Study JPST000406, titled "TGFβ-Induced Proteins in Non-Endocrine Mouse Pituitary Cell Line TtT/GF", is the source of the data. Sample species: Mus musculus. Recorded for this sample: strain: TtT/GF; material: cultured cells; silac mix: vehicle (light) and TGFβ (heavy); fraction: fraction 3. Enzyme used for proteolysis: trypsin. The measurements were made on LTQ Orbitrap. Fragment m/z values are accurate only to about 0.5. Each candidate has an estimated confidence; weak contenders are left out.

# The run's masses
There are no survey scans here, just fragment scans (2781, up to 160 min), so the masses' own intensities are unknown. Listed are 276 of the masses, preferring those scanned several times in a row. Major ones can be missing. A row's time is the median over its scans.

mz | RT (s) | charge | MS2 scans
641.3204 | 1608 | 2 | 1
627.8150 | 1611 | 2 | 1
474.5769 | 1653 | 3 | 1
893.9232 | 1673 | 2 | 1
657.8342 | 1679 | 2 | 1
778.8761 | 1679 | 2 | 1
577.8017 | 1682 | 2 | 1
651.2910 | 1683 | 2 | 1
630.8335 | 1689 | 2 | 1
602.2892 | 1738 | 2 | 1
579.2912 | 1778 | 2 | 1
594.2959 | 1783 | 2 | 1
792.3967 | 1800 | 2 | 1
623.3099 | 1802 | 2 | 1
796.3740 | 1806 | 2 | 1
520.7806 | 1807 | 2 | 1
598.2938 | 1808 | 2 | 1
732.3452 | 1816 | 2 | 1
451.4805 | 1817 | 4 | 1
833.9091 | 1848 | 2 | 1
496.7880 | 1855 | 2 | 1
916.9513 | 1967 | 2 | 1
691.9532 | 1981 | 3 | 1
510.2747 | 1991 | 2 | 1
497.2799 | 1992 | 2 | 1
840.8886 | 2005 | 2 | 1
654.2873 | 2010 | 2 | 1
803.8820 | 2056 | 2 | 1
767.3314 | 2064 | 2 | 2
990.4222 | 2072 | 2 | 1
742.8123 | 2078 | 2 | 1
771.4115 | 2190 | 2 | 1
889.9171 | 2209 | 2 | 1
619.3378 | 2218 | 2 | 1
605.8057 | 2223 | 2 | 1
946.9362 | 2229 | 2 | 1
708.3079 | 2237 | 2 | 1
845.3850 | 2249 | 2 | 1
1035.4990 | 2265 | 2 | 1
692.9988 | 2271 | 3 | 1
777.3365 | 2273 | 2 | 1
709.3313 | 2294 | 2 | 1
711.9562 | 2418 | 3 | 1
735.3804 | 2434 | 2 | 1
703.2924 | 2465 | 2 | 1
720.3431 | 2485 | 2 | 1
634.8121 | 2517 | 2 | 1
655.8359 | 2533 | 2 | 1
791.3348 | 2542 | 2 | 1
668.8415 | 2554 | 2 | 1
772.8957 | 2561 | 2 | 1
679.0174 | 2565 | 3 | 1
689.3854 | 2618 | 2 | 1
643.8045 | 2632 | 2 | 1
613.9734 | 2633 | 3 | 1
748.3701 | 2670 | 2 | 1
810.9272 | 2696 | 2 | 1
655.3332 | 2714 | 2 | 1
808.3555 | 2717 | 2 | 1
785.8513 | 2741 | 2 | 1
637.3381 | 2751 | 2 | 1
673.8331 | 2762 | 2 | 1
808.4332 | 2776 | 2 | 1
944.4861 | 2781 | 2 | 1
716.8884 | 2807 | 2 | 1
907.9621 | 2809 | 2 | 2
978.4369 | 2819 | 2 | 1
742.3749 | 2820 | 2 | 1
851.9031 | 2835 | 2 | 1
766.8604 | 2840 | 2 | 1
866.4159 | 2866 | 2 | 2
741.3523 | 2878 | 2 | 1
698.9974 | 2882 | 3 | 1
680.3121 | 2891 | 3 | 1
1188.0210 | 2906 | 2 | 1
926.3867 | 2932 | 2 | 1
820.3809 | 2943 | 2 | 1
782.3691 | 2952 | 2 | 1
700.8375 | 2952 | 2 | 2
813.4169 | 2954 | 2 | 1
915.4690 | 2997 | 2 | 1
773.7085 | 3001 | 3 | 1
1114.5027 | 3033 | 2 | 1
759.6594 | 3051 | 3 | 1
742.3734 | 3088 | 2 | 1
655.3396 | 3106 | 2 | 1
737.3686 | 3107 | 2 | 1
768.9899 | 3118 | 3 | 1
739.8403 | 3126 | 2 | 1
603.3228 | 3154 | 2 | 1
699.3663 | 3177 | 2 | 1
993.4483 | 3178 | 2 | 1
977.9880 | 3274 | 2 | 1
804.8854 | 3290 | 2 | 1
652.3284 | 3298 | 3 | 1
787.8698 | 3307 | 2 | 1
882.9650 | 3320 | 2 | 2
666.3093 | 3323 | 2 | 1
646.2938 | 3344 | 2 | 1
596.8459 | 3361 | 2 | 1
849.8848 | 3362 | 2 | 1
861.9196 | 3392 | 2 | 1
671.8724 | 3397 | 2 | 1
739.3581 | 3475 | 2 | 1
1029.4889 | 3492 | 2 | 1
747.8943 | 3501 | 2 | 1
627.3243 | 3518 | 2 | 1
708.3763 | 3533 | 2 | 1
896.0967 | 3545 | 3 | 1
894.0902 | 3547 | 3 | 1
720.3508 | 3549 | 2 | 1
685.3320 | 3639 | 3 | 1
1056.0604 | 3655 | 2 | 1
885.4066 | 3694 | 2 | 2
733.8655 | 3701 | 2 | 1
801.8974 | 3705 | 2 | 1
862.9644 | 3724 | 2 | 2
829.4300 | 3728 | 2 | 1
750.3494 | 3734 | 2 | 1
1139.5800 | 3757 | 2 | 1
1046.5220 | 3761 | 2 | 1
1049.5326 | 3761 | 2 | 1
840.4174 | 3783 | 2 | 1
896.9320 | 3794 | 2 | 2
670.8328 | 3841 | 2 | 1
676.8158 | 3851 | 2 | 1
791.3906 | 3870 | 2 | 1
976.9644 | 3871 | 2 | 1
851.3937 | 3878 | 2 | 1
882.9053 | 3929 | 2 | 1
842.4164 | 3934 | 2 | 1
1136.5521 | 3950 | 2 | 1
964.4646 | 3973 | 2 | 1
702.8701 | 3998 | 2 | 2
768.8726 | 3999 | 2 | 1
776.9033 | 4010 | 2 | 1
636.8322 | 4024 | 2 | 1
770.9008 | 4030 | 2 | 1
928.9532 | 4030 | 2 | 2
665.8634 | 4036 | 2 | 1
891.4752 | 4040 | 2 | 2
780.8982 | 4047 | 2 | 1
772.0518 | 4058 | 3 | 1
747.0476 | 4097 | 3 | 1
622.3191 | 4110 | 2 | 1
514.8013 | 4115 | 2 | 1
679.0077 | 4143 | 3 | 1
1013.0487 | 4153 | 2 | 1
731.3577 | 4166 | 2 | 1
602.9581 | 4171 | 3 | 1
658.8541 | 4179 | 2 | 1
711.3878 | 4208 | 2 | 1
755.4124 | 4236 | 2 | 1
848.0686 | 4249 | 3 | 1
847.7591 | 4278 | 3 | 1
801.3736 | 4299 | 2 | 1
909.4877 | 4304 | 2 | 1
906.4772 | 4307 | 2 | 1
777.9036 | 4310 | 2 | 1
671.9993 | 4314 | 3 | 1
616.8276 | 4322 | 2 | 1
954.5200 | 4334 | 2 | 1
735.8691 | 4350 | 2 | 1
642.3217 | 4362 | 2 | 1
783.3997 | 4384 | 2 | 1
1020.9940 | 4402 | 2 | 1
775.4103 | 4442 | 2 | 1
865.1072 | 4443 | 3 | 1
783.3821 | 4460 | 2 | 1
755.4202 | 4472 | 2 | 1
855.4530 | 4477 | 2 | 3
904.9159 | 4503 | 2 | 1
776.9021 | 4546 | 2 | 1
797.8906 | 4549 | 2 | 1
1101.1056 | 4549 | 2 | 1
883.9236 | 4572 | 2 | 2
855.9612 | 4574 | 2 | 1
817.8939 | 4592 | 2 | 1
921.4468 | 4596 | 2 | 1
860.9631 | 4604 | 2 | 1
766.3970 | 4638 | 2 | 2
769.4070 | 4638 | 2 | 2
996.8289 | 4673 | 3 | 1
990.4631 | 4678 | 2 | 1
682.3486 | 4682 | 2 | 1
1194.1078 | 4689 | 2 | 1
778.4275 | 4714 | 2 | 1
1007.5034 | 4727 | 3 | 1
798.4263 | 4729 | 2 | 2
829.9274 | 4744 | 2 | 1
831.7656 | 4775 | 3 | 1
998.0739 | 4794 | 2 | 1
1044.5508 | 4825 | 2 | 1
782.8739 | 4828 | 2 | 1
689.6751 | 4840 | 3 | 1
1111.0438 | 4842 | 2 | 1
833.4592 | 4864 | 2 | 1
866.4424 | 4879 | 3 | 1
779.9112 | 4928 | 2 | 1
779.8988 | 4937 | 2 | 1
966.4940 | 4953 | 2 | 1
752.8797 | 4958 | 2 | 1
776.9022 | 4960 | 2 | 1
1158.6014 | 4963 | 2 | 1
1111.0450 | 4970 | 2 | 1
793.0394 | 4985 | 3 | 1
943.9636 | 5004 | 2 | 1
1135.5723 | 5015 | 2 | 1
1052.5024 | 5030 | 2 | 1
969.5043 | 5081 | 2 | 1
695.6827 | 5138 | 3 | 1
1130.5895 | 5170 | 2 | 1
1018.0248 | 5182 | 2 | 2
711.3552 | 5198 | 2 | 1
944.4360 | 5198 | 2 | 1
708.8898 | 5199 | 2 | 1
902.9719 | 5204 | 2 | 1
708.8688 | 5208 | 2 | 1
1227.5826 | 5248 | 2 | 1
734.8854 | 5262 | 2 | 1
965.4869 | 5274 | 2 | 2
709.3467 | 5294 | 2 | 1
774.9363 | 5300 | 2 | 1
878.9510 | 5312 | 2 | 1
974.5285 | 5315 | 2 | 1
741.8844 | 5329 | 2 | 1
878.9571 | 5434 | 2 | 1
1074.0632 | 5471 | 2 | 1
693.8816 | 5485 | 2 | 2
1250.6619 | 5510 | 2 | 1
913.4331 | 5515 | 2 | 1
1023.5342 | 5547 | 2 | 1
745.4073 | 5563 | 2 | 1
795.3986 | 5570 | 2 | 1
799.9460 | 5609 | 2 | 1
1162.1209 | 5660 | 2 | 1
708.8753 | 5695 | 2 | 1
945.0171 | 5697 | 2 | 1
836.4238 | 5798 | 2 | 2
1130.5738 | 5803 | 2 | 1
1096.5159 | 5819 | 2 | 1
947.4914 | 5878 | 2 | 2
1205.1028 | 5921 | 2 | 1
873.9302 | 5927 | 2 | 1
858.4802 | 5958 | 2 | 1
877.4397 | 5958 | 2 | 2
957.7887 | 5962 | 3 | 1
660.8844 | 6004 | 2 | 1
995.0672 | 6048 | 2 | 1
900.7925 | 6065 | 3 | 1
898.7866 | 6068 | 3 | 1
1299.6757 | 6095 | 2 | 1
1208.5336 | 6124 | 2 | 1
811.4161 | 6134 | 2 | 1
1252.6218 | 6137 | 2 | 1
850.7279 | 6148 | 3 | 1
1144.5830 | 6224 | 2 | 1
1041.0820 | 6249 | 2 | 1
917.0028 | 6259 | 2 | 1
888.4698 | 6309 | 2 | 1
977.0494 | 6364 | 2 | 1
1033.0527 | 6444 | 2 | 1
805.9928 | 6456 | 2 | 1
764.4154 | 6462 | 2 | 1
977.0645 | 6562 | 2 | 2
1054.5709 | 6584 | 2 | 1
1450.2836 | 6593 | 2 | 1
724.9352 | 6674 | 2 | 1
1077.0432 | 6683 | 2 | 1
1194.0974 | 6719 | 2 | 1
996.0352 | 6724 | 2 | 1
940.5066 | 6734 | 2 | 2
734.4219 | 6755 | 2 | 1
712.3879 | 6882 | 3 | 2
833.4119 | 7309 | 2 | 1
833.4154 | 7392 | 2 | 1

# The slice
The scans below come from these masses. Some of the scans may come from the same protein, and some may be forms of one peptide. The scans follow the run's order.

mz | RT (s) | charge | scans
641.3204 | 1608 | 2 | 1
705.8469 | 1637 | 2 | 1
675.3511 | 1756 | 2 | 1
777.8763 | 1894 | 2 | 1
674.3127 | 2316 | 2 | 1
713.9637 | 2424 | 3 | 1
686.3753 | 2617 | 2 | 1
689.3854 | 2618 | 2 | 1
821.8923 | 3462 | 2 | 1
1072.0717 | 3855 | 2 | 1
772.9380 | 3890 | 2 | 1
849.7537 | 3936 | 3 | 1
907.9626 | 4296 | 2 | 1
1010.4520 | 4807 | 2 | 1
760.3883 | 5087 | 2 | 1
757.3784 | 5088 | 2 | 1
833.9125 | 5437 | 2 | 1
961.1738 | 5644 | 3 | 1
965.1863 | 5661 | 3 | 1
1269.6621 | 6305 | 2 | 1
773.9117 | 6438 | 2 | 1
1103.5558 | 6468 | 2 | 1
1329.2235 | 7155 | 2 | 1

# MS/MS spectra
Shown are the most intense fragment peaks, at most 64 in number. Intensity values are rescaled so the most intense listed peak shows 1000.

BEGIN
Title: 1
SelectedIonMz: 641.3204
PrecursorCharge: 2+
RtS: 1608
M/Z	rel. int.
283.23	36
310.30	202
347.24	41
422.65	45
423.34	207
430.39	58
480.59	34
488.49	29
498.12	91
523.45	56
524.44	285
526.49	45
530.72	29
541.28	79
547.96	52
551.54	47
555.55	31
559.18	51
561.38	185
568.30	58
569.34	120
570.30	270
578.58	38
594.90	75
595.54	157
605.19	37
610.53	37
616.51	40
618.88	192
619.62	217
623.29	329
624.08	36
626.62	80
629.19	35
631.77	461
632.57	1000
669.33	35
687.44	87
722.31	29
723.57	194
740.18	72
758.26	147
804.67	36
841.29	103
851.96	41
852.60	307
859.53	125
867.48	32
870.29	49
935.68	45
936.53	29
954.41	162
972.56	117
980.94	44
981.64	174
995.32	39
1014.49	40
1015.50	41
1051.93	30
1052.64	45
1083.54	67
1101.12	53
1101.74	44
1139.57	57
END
Assignment: AASAEEQATIER[Label:13C(6)] - 0.99
Annotated peaks: b(4)-H2O (283.23), y(2) (310.30), y(3) (423.34), b(5) (430.39), y(4) (524.44), b(6)-H2O (541.28), y(10)-H2O^2 (561.38), y(10)^2 (570.30), y(5) (595.54), prec-H2O^2 (632.57), b(7)-H2O (669.33), b(7) (687.44), y(6) (723.57), y(7) (852.60), b(9) (859.53), b(10) (972.56), y(8) (981.64), y(9) (1052.64), b(11)-H2O (1083.54), b(11) (1101.74)

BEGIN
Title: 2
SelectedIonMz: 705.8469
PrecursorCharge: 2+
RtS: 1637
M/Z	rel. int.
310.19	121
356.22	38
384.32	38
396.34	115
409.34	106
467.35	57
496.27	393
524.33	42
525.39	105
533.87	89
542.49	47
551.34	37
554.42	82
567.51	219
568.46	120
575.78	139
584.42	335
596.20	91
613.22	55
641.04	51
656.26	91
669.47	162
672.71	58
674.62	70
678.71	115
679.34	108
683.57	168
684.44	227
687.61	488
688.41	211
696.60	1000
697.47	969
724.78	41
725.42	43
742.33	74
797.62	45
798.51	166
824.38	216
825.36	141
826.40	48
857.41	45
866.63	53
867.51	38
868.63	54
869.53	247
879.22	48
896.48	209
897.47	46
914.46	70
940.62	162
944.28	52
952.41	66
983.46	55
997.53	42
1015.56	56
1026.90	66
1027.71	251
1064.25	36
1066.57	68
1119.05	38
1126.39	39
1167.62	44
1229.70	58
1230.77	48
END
Assignment: VANVSAAEDSASQR[Label:13C(6)] - 0.99
Annotated peaks: b(4) (384.32), y(3) (396.34), y(4) (467.35), b(6)-H2O (524.33), b(6)-NH3 (525.39), b(6) (542.49), y(5) (554.42), y(6) (669.47), prec-H2O^2 (696.60), b(8)-NH3 (725.42), y(7) (798.51), b(9) (857.41), y(8) (869.53), y(9) (940.62), b(11)-H2O (997.53), b(11) (1015.56), y(10) (1027.71)

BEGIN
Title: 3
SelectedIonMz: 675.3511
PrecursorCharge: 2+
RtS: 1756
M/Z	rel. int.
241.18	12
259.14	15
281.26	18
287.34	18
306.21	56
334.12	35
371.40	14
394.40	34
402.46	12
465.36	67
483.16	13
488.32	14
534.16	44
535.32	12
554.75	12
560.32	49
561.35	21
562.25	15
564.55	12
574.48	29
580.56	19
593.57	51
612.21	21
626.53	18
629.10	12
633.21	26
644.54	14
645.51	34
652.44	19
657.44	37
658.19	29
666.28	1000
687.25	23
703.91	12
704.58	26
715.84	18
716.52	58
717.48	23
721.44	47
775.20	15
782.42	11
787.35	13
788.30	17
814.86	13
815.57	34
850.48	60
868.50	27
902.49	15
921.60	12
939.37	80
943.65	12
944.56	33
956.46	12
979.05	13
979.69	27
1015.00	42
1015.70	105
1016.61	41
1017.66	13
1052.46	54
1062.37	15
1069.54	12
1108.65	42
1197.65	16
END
Assignment: QLEEEQQALQK[Label:13C(6)] - 0.99
Annotated peaks: y(3) (394.40), y(4) (465.36), y(5) (593.57), b(5)-NH3 (612.21), prec-H2O^2 (666.28), y(6)-NH3 (704.58), y(6) (721.44), y(7) (850.48), b(7)-NH3 (868.50), b(8)-NH3 (939.37), y(8) (979.69), b(9)-NH3 (1052.46), y(9) (1108.65)

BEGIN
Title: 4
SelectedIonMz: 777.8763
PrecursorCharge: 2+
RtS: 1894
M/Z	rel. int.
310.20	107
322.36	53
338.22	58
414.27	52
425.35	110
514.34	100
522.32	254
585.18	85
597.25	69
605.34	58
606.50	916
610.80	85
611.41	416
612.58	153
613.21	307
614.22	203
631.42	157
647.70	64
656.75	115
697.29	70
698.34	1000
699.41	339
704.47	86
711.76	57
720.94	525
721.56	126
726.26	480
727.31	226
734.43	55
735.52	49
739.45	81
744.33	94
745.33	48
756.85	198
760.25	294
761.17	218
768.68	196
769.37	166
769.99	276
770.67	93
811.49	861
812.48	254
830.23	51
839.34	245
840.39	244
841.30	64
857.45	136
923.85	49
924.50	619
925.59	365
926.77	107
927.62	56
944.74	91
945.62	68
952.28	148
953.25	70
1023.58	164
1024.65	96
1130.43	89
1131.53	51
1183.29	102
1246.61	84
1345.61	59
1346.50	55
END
Assignment: ENQC[Carbamidomethyl]VIISGESGAGK[Label:13C(6)] - 0.99
Annotated peaks: y(4) (338.22), y(5) (425.35), b(4)-H2O (514.34), y(7) (611.41), y(7) M+1 (612.58), b(5)-H2O (613.21), b(5) (631.42), y(8) (698.34), y(8) M+1 (699.41), b(6)-H2O (726.26), b(6) (744.33), b(6) M+1 (745.33), y(9) (811.49), y(9) M+1 (812.48), b(7) (857.45), y(10) (924.50), y(10) M+1 (925.59), y(11) (1023.58), y(11) M+1 (1024.65), b(10) (1130.43), b(10) M+1 (1131.53), a(12) (1246.61), b(13) (1345.61), b(13) M+1 (1346.50)

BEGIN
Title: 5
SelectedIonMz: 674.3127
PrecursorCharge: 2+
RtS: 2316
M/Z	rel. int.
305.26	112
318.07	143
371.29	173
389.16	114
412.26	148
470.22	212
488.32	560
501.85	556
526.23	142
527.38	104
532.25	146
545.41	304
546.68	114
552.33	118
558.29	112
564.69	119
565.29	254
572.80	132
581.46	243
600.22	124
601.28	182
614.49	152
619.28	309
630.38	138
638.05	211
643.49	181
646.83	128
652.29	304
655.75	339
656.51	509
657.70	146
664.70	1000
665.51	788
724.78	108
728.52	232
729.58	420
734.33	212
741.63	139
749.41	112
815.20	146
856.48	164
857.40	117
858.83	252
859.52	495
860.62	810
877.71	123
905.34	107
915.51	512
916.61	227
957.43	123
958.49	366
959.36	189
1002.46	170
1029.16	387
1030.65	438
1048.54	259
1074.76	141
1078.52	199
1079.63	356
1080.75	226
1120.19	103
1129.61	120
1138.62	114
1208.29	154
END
Assignment: SMVAVMDSDTTGK[Label:13C(6)] - 0.99
Annotated peaks: b(3) (318.07), b(4)-H2O (371.29), b(4) (389.16), y(4) (412.26), b(5)-H2O (470.22), b(5) (488.32), b(6)-H2O (601.28), y(6) (614.49), b(6) (619.28), y(7) (729.58), b(7) (734.33), y(8) (860.62), y(10) (1030.65), y(11) (1129.61), b(11) (1138.62)

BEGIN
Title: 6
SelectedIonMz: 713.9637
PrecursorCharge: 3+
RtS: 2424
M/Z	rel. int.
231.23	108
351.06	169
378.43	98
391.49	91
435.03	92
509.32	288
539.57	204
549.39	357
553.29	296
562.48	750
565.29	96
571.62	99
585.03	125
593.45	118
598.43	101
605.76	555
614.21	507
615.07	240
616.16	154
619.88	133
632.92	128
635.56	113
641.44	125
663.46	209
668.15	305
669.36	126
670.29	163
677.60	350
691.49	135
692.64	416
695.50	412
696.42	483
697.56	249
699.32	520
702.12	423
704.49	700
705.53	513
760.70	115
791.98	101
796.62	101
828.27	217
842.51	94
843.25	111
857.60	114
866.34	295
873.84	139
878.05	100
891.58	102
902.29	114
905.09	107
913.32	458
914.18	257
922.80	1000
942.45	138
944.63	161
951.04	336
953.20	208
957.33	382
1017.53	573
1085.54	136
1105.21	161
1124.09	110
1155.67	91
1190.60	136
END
Assignment: HTGC[Carbamidomethyl]C[Carbamidomethyl]GDNDPIDVC[Carbamidomethyl]EIGSK[Label:13C(6)] - 0.99
Annotated peaks: b(9)^2 (509.32), y(10)^2 (562.48), b(11)^2 (614.21), y(11)^2 (619.88), y(6) (699.32), y(15)^2 (843.25), b(8) (902.29), y(8) (913.32), y(8) M+1 (914.18), y(16)^2 or b(16)^2 (922.80), b(17)^2 (951.04)

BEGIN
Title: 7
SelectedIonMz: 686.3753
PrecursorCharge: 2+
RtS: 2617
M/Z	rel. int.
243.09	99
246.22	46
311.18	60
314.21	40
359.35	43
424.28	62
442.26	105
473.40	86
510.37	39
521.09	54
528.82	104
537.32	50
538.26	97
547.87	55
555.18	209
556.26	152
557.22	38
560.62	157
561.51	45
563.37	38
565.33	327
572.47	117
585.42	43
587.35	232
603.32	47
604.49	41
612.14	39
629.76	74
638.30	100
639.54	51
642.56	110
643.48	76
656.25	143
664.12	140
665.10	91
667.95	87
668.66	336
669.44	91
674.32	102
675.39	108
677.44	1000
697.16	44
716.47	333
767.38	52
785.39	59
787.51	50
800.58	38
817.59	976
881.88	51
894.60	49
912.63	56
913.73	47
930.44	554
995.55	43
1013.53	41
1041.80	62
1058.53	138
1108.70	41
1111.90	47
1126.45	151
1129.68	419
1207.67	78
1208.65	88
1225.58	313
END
Assignment: LEAQLTENNIVK - 0.99
Annotated peaks: b(2) (243.09), y(2) (246.22), b(3) (314.21), y(3) (359.35), b(4)-H2O (424.28), b(4) (442.26), y(4) (473.40), b(5)-H2O (537.32), b(5)-NH3 (538.26), b(5) (555.18), y(10)^2 (565.33), y(5) (587.35), y(11)^2 (629.76), b(6)-H2O (638.30), b(6) (656.25), prec-H2O^2 (677.44), y(6) (716.47), b(7)-H2O (767.38), b(7) (785.39), y(7) (817.59), y(8) (930.44), b(9)-H2O (995.55), b(9) (1013.53), y(9) (1058.53), b(10)-H2O (1108.70), b(10) (1126.45), y(10) (1129.68), b(11)-H2O (1207.67), b(11)-NH3 (1208.65), b(11) (1225.58)

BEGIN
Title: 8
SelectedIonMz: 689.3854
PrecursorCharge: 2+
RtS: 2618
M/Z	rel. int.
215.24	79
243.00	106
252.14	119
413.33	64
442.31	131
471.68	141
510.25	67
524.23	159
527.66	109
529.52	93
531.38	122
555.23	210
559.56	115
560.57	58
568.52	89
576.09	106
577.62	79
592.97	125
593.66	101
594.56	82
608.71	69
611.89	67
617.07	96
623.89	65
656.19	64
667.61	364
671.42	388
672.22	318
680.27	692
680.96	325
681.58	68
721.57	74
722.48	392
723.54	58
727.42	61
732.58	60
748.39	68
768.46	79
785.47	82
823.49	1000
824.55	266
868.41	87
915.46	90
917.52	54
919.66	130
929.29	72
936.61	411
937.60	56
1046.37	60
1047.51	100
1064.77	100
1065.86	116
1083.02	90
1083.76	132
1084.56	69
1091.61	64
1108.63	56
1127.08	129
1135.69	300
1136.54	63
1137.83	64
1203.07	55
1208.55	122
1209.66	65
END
Compared with scan 7, this peptide measures about 6.02 Da heavier. The peaks in common include scan 7's b(4), b(5) and b(7). Shifted by that mass: scan 7's y(2) to 252.14, y(6) to 722.48, y(7) to 823.49, y(8) to 936.61, y(9) to 1064.77.
Assignment: LEAQLTENNIVK[Label:13C(6)] - 0.99
Annotated peaks: a(2) (215.24), y(2) (252.14), b(4) (442.31), b(5) (555.23), y(10)-H2O^2 (559.56), y(10)^2 (568.52), y(11)-H2O^2 (623.89), prec-H2O^2 (680.27), y(6) (722.48), y(6) M+1 (723.54), b(7)-NH3 (768.46), b(7) (785.47), y(7) (823.49), y(7) M+1 (824.55), y(8) (936.61), y(8) M+1 (937.60), y(9) (1064.77), b(10)-H2O (1108.63), y(10) (1135.69), y(10) M+1 (1136.54)

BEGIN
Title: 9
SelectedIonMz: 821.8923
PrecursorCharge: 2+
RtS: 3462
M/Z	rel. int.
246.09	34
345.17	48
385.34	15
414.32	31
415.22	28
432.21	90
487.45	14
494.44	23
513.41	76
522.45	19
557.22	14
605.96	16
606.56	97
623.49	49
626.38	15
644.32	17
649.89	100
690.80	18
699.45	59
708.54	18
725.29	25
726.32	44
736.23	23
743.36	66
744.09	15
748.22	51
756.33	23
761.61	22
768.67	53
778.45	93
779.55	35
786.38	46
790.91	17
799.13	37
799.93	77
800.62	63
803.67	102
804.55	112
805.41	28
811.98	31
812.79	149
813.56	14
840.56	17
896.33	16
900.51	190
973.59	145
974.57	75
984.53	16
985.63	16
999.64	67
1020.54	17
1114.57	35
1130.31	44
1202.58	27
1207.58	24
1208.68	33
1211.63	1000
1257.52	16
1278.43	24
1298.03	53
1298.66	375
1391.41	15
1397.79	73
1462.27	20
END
Assignment: MNVSPDVNYEELAR[Label:13C(6)] - 0.99
Annotated peaks: b(2) (246.09), b(3) (345.17), b(4)-H2O (414.32), b(4) (432.21), y(4) (494.44), y(10)^2 (606.56), y(5) (623.49), b(6) (644.32), y(11)^2 (649.89), y(12)^2 (699.45), b(7)-H2O (725.29), b(7)-NH3 (726.32), b(7) (743.36), y(13)^2 (756.33), y(6) (786.38), prec-H2O^2 (812.79), y(7) (900.51), y(8) (999.64), b(9) (1020.54), y(9) (1114.57), y(10) (1211.63), b(11) (1278.43), y(11) (1298.66), y(12) (1397.79)

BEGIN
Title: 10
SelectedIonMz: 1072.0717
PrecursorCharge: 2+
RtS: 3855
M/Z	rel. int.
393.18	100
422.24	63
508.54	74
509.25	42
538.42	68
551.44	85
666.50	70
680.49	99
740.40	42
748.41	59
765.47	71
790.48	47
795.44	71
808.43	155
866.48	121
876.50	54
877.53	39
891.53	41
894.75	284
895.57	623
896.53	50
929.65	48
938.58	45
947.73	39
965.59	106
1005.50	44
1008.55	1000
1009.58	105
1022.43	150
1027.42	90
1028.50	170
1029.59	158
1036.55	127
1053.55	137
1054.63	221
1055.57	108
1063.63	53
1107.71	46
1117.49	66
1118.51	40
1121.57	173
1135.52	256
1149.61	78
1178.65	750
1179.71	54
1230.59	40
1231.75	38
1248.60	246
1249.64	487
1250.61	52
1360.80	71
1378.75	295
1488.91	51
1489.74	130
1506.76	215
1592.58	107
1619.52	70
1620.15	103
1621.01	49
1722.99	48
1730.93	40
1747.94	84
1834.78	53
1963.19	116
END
Assignment: VPAQQLQEAGILSQEELQR[Label:13C(6)] - 0.99
Annotated peaks: y(3) (422.24), y(4) (551.44), y(5) (680.49), b(7)-NH3 (748.41), b(7) (765.47), y(6)-H2O (790.48), y(6) (808.43), a(8) (866.48), b(8)-H2O (876.50), b(8) (894.75), y(7) (895.57), y(7) M+1 (896.53), y(16)-H2O^2 (929.65), y(16)^2 (938.58), b(9) (965.59), b(10)-NH3 (1005.50), y(8) (1008.55), y(8) M+1 (1009.58), b(10) (1022.43), a(11) (1107.71), b(11)-H2O (1117.49), y(9) (1121.57), b(11) (1135.52), y(10) (1178.65), y(10) M+1 (1179.71), b(12)-H2O (1230.59), b(12) (1248.60), y(11) (1249.64), y(11) M+1 (1250.61), y(12)-H2O (1360.80), y(12) (1378.75), y(13)-H2O (1488.91), y(13)-NH3 (1489.74), y(13) (1506.76), b(15) (1592.58), y(14) (1620.15), y(14) M+1 (1621.01), y(15)-NH3 (1730.93), y(15) (1747.94), b(17) (1834.78), b(18) (1963.19)

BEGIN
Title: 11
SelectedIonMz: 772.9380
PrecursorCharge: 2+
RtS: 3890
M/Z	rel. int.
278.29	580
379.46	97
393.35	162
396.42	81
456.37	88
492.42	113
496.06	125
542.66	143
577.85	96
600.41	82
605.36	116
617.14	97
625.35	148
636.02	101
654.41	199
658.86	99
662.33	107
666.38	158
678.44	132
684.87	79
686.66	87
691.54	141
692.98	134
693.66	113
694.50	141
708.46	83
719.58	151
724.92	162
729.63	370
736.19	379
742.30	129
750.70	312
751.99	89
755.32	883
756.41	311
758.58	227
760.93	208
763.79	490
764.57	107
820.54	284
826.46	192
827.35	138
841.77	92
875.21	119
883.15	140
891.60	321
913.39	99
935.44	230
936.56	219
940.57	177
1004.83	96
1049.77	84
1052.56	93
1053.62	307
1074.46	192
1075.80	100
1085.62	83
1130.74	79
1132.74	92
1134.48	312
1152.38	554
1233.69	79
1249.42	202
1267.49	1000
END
Assignment: LLDAQLATGGIVDPR[Label:13C(6)] - 0.99
Annotated peaks: y(2) (278.29), y(3) (393.35), y(4) (492.42), y(5) (605.36), b(6) (654.41), y(6) (662.33), b(7)-NH3 (708.46), y(7) (719.58), prec-H2O^2 (763.79), y(8) (820.54), b(8) (826.46), y(9) (891.60), b(10) (940.57), y(10) (1004.83), b(11) (1053.62), y(11) (1132.74), b(13) (1267.49)

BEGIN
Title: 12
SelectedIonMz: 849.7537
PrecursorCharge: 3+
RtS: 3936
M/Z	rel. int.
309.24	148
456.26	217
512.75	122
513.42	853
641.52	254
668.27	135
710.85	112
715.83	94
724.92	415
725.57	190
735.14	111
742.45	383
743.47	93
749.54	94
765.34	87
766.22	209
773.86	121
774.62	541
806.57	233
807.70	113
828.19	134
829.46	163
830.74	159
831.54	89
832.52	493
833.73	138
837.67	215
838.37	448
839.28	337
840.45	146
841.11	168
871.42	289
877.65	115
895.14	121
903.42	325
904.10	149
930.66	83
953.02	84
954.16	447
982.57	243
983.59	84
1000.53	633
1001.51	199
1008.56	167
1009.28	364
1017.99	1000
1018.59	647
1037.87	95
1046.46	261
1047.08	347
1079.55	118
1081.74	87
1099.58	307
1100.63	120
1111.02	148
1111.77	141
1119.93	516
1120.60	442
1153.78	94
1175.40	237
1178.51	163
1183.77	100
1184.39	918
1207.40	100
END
Assignment: LQEDK[Label:13C(6)]EQMAQQLVEETQGFQR[Label:13C(6)] - 0.99
Annotated peaks: y(2) (309.24), y(3) (456.26), y(4) (513.42), y(5) (641.52), b(11)^2 (668.27), b(12)^2 (724.92), y(12)^2 (735.14), y(6) (742.45), y(6) M+1 (743.47), b(6) (749.54), b(13)^2 (774.62), y(7) (871.42), b(7) (877.65), b(15)^2 (903.42), b(16)^2 (954.16), y(8)-H2O (982.57), y(8)-H2O M+1 (983.59), y(8) (1000.53), y(8) M+1 (1001.51), b(8) (1008.56), b(17)-H2O^2 (1009.28), b(17)^2 (1017.99), b(18)^2 (1046.46), b(9) (1079.55), y(9) (1099.58), y(9) M+1 (1100.63), b(19)^2 (1119.93), y(19)^2 (1153.78), b(20)^2 (1184.39)

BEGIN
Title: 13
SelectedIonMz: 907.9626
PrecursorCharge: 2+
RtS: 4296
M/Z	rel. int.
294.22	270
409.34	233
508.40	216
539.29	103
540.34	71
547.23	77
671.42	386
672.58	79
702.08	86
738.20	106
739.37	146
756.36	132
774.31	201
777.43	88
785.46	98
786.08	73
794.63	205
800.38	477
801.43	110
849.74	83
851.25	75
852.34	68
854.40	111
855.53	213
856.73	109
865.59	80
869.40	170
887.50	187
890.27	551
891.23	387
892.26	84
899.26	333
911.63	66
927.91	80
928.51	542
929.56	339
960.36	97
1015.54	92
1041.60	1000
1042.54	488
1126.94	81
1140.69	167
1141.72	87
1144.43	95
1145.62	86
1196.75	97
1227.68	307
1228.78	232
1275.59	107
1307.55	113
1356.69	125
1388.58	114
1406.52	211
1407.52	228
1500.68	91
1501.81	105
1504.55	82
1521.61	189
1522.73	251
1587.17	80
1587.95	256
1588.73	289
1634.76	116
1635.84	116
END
Assignment: VQSGSESVIQEYVDLR[Label:13C(6)] - 0.99
Annotated peaks: y(2) (294.22), y(3) (409.34), y(4) (508.40), y(5) (671.42), y(5) M+1 (672.58), b(8)-H2O (756.36), b(8) (774.31), y(14)^2 (794.63), y(6) (800.38), y(6) M+1 (801.43), b(9)-H2O (869.40), b(9) (887.50), prec-H2O^2 (899.26), y(7)-NH3 (911.63), y(7) (928.51), y(7) M+1 (929.56), b(10) (1015.54), y(8) (1041.60), y(8) M+1 (1042.54), y(9) (1140.69), y(9) M+1 (1141.72), b(11) (1144.43), b(11) M+1 (1145.62), y(10) (1227.68), y(10) M+1 (1228.78), b(12) (1307.55), y(11) (1356.69), b(13)-H2O (1388.58), b(13) (1406.52), b(13) M+1 (1407.52), y(13) (1500.68), y(13) M+1 (1501.81), b(14) (1521.61), y(14) (1587.95), b(15) (1634.76), b(15) M+1 (1635.84)

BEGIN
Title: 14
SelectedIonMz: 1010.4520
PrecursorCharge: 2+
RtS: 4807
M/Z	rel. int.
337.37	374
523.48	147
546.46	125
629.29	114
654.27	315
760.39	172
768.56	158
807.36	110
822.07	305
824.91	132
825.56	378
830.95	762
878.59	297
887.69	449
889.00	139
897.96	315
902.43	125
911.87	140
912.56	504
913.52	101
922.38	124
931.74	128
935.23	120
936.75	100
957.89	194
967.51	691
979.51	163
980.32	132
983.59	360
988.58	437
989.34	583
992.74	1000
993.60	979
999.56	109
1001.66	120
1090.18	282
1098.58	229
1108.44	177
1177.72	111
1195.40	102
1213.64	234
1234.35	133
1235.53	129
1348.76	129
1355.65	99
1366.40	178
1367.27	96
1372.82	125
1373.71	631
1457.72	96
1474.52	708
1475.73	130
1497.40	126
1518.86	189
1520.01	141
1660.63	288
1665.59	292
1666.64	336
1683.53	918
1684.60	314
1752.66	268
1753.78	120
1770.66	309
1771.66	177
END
Assignment: VFIWTC[Carbamidomethyl]DDASGNMWSPK[Label:13C(6)] - 0.99
Annotated peaks: y(3) (337.37), y(4) (523.48), b(4) (546.46), b(5)-H2O (629.29), y(5) (654.27), y(6) (768.56), b(6) (807.36), y(7) (825.56), y(14)^2 (830.95), y(15)-H2O^2 (878.59), y(15)^2 (887.69), y(8) (912.56), y(8) M+1 (913.52), b(7) (922.38), y(9) (983.59), prec-H2O^2 (1001.66), y(10) (1098.58), b(9) (1108.44), b(10) (1195.40), y(11) (1213.64), y(12)-H2O (1355.65), b(12) (1366.40), b(12) M+1 (1367.27), y(12) (1373.71), y(13) (1474.52), b(13) (1497.40), y(14) (1660.63), b(14)-H2O (1665.59), b(14) (1683.53), b(14) M+1 (1684.60), b(15)-H2O (1752.66), b(15) (1770.66), b(15) M+1 (1771.66)

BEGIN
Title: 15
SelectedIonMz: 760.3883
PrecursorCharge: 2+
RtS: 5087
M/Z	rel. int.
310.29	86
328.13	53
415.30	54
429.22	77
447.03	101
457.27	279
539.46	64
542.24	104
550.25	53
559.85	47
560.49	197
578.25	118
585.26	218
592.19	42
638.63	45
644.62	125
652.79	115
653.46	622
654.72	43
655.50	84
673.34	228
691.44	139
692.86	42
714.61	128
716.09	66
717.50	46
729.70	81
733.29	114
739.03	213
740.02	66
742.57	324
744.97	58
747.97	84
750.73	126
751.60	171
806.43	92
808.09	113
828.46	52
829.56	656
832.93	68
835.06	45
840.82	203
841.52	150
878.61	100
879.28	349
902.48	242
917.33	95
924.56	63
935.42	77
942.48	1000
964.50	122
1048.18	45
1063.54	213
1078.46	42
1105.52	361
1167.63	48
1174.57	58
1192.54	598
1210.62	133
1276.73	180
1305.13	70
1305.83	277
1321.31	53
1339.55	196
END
Assignment: TIISYIDEQFER[Label:13C(6)] - 0.99
Annotated peaks: y(2) or b(3)-H2O (310.29), b(3) (328.13), b(4) (415.30), y(3) (457.27), a(5) (550.25), b(5) (578.25), y(4) (585.26), y(10)^2 (653.46), b(6)-H2O (673.34), b(6) (691.44), prec-H2O^2 (751.60), b(7) (806.43), y(6) (829.56), y(7)-H2O (924.56), b(8) (935.42), y(7) (942.48), b(9) (1063.54), y(8) (1105.52), y(9)-H2O (1174.57), y(9) (1192.54), b(10) (1210.62), b(11) (1339.55)

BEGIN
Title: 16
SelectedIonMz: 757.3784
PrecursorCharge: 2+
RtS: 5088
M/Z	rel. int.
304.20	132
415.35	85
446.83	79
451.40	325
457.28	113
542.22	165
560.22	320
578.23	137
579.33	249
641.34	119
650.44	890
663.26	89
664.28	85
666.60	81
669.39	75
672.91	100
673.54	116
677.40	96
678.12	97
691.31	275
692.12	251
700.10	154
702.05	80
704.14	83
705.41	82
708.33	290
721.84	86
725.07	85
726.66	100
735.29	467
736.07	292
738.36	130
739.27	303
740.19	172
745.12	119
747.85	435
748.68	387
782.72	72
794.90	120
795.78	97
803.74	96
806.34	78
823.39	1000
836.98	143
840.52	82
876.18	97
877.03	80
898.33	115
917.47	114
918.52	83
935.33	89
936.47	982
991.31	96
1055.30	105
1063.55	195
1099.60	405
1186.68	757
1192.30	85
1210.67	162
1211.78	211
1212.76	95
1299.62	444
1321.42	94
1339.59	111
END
Compared with scan 15, the neutral mass is about 6.02 Da lighter. Shared peaks include scan 15's b(4), b(5), b(9), b(10) and b(11). Shifted by that mass: scan 15's y(3) to 451.40, y(4) to 579.33, y(6) to 823.39, y(7) to 936.47, y(8) to 1099.60.
Assignment: TIISYIDEQFER - 0.99
Annotated peaks: y(2) (304.20), b(4) (415.35), y(3) (451.40), b(5) (578.23), y(4) (579.33), y(10)^2 (650.44), y(5)-NH3 or b(6) (691.31), y(5) (708.33), y(6) (823.39), b(8)-H2O (917.47), b(8)-H2O M+1 (918.52), y(7) (936.47), b(9) (1063.55), y(8) (1099.60), y(9) (1186.68), b(10) (1210.67), y(10) (1299.62), b(11) (1339.59)

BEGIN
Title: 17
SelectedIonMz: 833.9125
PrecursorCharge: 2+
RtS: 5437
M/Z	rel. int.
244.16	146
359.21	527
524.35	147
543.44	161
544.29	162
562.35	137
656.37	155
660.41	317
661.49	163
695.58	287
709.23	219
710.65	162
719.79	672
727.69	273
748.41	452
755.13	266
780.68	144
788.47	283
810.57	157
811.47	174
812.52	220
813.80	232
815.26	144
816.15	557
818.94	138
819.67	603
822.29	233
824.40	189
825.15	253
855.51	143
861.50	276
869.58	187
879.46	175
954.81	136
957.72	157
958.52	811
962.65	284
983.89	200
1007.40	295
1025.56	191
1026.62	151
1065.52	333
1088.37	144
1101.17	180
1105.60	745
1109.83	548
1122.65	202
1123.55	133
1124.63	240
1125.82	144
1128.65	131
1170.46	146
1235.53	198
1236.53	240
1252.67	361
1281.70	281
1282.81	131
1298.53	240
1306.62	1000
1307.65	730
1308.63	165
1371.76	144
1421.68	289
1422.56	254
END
Assignment: EVWFFGLQYQDTK[Label:13C(6)] - 0.99
Annotated peaks: b(4)-H2O (544.29), b(4) (562.35), y(5) (660.41), y(5) M+1 (661.49), b(5) (709.23), y(11)^2 (719.79), b(6)-H2O (748.41), y(6) (788.47), prec-H2O^2 (825.15), b(7)-H2O (861.50), b(7) (879.46), y(8) (958.52), b(8) (1007.40), y(9) (1105.60), b(9) (1170.46), y(10) (1252.67), b(10)-NH3 (1281.70), b(10)-NH3 M+1 (1282.81), b(10) (1298.53), y(11)-NH3 (1421.68), y(11)-NH3 M+1 (1422.56)

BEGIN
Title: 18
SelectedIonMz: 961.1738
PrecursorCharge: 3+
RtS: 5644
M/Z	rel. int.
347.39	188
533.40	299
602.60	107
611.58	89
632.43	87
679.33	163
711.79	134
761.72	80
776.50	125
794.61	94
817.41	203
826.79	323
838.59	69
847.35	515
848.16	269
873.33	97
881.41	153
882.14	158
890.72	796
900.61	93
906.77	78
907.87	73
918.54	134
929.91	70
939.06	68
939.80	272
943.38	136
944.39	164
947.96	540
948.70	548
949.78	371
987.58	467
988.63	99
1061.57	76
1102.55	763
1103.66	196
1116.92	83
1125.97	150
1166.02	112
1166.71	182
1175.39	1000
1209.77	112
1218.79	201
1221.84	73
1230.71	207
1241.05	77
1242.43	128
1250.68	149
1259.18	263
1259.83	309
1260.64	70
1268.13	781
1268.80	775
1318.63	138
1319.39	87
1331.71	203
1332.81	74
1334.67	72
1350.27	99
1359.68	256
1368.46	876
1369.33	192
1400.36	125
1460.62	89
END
Assignment: RPLIDQVVQTALSETQDPEEVSVTVK - 0.99
Annotated peaks: y(3) (347.39), y(5) (533.40), b(11)^2 (611.58), y(6) (632.43), b(13)^2 (711.79), b(15)^2 (826.79), b(16)^2 (890.72), b(17)-H2O^2 (939.06), b(17)^2 (947.96), y(9) (987.58), y(9) M+1 (988.63), y(10) (1102.55), y(10) M+1 (1103.66), b(20)^2 (1125.97), b(21)^2 (1175.39), b(22)-H2O^2 (1209.77), b(22)^2 (1218.79), b(11) (1221.84), y(11) (1230.71), b(23)-H2O^2 (1259.18), b(23)^2 (1268.13), b(24)^2 (1318.63), y(12) (1331.71), y(12) M+1 (1332.81), b(25)^2 (1368.46), y(13) (1460.62)

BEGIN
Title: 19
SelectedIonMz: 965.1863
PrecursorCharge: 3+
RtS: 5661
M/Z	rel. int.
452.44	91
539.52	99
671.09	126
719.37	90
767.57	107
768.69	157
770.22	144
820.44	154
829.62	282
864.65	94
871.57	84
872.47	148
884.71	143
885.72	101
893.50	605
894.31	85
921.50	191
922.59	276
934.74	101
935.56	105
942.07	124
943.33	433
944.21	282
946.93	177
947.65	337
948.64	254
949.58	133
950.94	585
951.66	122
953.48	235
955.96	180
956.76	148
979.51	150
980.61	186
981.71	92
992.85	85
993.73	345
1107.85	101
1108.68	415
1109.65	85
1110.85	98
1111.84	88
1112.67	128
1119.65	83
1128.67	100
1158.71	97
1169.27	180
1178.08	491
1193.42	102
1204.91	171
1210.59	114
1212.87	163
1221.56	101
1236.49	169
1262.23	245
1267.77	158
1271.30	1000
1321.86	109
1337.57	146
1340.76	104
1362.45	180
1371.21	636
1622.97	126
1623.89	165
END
Assignment: R[Label:13C(6)]PLIDQVVQTALSETQDPEEVSVTVK[Label:13C(6)] - 0.99
Annotated peaks: y(4) (452.44), y(5) (539.52), b(12)^2 (671.09), y(7) (767.57), b(14)-H2O^2 (770.22), b(15)^2 (829.62), b(16)-H2O^2 (884.71), b(16)^2 (893.50), b(17)-H2O^2 (942.07), b(17)^2 (950.94), y(9) (993.73), y(10) (1108.68), y(10) M+1 (1109.65), b(20)-H2O^2 (1119.65), b(20)^2 or a(10) (1128.67), b(21)-H2O^2 (1169.27), b(21)^2 (1178.08), y(22)^2 (1204.91), b(22)-H2O^2 (1212.87), b(22)^2 (1221.56), b(23)-H2O^2 (1262.23), b(23)^2 (1271.30), b(24)^2 (1321.86), y(12) (1337.57), b(12) (1340.76), b(25)-H2O^2 (1362.45), b(25)^2 (1371.21)

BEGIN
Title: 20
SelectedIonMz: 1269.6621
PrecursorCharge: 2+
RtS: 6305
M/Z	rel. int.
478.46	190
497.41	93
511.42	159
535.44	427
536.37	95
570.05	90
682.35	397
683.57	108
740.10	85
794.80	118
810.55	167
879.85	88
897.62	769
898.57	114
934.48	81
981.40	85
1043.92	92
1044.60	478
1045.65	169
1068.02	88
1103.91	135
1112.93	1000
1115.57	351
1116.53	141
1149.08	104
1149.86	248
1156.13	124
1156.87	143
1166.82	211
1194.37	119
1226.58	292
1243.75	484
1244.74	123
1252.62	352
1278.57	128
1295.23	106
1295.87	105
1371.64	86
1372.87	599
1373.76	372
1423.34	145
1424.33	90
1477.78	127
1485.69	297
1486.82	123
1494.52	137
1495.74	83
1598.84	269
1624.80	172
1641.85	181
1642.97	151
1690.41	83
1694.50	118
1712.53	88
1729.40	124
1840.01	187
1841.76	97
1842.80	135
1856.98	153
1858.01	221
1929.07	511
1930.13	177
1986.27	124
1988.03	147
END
Assignment: NLSPVVSNELLEQAFSQFGPVEK[Label:13C(6)] - 0.99
Annotated peaks: y(4) (478.46), b(5) (511.42), y(5) (535.44), y(5) M+1 (536.37), y(6) (682.35), y(7) (810.55), y(8) (897.62), y(8) M+1 (898.57), y(9) (1044.60), y(9) M+1 (1045.65), y(20)^2 (1112.93), y(10) (1115.57), y(10) M+1 (1116.53), b(11)-NH3 (1149.86), y(21)^2 (1156.13), b(11) (1166.82), y(11) (1243.75), y(11) M+1 (1244.74), b(12) (1295.87), y(12) (1372.87), y(12) M+1 (1373.76), b(14)-NH3 (1477.78), y(13) (1485.69), y(13) M+1 (1486.82), y(14) (1598.84), b(15)-NH3 (1624.80), b(15) (1641.85), b(15) M+1 (1642.97), b(17)-NH3 (1840.01), b(17) (1856.98), y(17) (1929.07), y(17) M+1 (1930.13)

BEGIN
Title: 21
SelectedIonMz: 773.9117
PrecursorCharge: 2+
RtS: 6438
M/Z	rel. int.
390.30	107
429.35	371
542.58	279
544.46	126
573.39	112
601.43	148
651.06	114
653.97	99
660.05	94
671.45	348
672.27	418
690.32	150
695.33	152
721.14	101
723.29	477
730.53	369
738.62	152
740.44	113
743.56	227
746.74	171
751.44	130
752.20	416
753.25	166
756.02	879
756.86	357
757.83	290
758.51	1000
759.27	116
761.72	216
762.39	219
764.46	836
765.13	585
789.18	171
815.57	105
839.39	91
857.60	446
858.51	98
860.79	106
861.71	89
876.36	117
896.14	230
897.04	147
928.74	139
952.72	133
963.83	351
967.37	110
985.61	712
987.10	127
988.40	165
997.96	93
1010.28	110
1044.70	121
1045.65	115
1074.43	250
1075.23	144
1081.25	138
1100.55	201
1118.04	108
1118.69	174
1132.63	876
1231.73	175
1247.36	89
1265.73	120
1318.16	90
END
Assignment: EVSVFGAVSELFTR[Label:13C(6)] - 0.99
Annotated peaks: y(3) (429.35), b(5)-H2O (544.46), b(6)-H2O (601.43), y(12)^2 (660.05), y(5) (671.45), b(7) (690.32), y(6)-H2O (740.44), y(6) (758.51), prec-H2O^2 (764.46), y(7) (857.60), y(8) (928.74), y(9) (985.61), b(11)-H2O (1100.55), b(11) (1118.69), y(10) (1132.63), y(11) (1231.73), b(12) (1265.73)

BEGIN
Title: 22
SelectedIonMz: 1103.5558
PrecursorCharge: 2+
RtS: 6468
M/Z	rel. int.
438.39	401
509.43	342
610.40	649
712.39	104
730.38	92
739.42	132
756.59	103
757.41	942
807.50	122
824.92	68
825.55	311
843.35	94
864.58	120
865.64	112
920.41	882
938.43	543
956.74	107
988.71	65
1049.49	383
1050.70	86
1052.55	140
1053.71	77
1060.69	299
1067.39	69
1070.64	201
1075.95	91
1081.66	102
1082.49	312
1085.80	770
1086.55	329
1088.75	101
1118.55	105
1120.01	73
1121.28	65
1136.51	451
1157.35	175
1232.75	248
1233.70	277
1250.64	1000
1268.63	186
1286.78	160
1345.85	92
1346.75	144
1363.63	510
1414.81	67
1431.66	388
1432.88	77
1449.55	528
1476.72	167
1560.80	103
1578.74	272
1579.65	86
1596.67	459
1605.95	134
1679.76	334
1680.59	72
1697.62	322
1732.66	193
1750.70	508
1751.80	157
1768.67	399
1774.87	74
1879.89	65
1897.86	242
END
Assignment: TVTIWEIINSEYFTAEQR[Label:13C(6)] - 0.99
Annotated peaks: y(3) (438.39), y(4) (509.43), y(5) (610.40), b(6)-H2O (712.39), b(6) (730.38), y(6) (757.41), b(7)-H2O (825.55), b(7) (843.35), y(7) (920.41), b(8)-H2O (938.43), b(8) (956.74), y(8) (1049.49), b(9)-H2O (1052.55), b(9)-H2O M+1 (1053.71), b(9) (1070.64), y(9)-H2O (1118.55), y(9) (1136.51), y(10) (1250.64), b(11)-H2O (1268.63), b(11) (1286.78), y(11)-NH3 (1346.75), y(11) (1363.63), b(12)-H2O (1431.66), b(12) (1449.55), y(12) (1476.72), b(13)-H2O (1578.74), b(13)-H2O M+1 (1579.65), b(13) (1596.67), y(13) (1605.95), b(14)-H2O (1679.76), b(14)-H2O M+1 (1680.59), b(14) (1697.62), b(15) (1768.67), y(14)-NH3 (1774.87), b(16)-H2O (1879.89), b(16) (1897.86)

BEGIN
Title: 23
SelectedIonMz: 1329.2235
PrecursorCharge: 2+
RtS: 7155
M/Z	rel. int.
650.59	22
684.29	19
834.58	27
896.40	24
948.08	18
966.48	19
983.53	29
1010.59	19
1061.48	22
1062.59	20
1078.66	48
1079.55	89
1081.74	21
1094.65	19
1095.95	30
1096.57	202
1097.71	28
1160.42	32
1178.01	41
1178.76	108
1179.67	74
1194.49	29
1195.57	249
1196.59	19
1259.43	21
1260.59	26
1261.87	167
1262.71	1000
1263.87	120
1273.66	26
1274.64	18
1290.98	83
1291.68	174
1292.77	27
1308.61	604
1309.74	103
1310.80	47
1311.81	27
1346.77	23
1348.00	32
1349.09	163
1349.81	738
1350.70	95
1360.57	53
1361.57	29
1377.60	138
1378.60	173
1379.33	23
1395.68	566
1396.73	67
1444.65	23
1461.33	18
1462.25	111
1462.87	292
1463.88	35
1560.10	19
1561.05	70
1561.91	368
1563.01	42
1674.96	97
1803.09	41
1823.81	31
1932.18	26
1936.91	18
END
Assignment: NANPSELEQIVLSPAFILAAESLPK[Label:13C(6)] - 0.99
Annotated peaks: y(8) (834.58), b(9)-NH3 (966.48), b(9) (983.53), b(10)-NH3 (1079.55), y(10) (1094.65), b(10) (1096.57), b(10) M+1 (1097.71), b(11) (1195.57), b(11) M+1 (1196.59), y(12) (1262.71), y(12) M+1 (1263.87), b(12)-NH3 (1291.68), b(12)-NH3 M+1 (1292.77), b(12) (1308.61), b(12) M+1 (1309.74), y(13) (1349.81), y(13) M+1 (1350.70), b(13)-H2O (1377.60), b(13)-NH3 (1378.60), b(13) (1395.68), b(13) M+1 (1396.73), y(14) (1462.87), y(14) M+1 (1463.88), y(15) (1561.91), y(15) M+1 (1563.01), y(16) (1674.96), y(17) (1803.09), b(17) (1823.81), y(18) (1932.18), b(18) (1936.91)

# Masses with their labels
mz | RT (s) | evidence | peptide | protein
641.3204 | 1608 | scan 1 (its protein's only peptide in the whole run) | AASAEEQATIER[Label:13C(6)] | Mrps7 (rests on one peptide)
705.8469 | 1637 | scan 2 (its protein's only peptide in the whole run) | VANVSAAEDSASQR[Label:13C(6)] | Ddx56 (rests on one peptide)
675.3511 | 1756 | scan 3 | QLEEEQQALQK[Label:13C(6)] | a variant or close relative of Tpm1
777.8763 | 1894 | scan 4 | ENQC[Carbamidomethyl]VIISGESGAGK[Label:13C(6)] | Myo1e (or a close relative)
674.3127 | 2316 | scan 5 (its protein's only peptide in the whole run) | SMVAVMDSDTTGK[Label:13C(6)] | Capns1 (rests on one peptide)
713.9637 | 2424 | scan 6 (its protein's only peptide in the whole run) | HTGC[Carbamidomethyl]C[Carbamidomethyl]GDNDPIDVC[Carbamidomethyl]EIGSK[Label:13C(6)] | Ppa1 (rests on one peptide)
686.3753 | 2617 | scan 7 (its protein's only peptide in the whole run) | LEAQLTENNIVK | Pfdn6 (rests on one peptide)
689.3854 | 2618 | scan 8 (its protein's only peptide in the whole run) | LEAQLTENNIVK[Label:13C(6)] | Pfdn6 (rests on one peptide)
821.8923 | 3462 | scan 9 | MNVSPDVNYEELAR[Label:13C(6)] | Psmc3
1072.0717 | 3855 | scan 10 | VPAQQLQEAGILSQEELQR[Label:13C(6)] | Plec
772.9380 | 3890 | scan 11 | LLDAQLATGGIVDPR[Label:13C(6)] | Plec
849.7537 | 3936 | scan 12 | LQEDK[Label:13C(6)]EQMAQQLVEETQGFQR[Label:13C(6)] | Plec
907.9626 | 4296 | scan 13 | VQSGSESVIQEYVDLR[Label:13C(6)] | Plec
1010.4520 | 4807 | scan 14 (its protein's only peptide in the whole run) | VFIWTC[Carbamidomethyl]DDASGNMWSPK[Label:13C(6)] | Sec13 (rests on one peptide)
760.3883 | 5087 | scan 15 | TIISYIDEQFER[Label:13C(6)] | Septin2
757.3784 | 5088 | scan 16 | TIISYIDEQFER | Septin2
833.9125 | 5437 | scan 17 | EVWFFGLQYQDTK[Label:13C(6)] | Msn
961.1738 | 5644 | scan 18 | RPLIDQVVQTALSETQDPEEVSVTVK | Cltc
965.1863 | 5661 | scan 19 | R[Label:13C(6)]PLIDQVVQTALSETQDPEEVSVTVK[Label:13C(6)] | Cltc
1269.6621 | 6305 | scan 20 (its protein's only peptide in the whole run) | NLSPVVSNELLEQAFSQFGPVEK[Label:13C(6)] | Pspc1 (rests on one peptide)
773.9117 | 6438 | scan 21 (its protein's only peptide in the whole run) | EVSVFGAVSELFTR[Label:13C(6)] | Hmgcl (rests on one peptide)
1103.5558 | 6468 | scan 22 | TVTIWEIINSEYFTAEQR[Label:13C(6)] | Plec
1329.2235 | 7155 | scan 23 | NANPSELEQIVLSPAFILAAESLPK[Label:13C(6)] | Col6a3

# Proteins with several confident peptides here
- Scans 10, 11, 12, 13 and 22: 5 peptides of Plectin (Plec, Q9QXS1). These scans cover residues 1450-1465, 2491-2511, 2797-2815, 3065-3082 and 3943-3957 of its 4691 residues.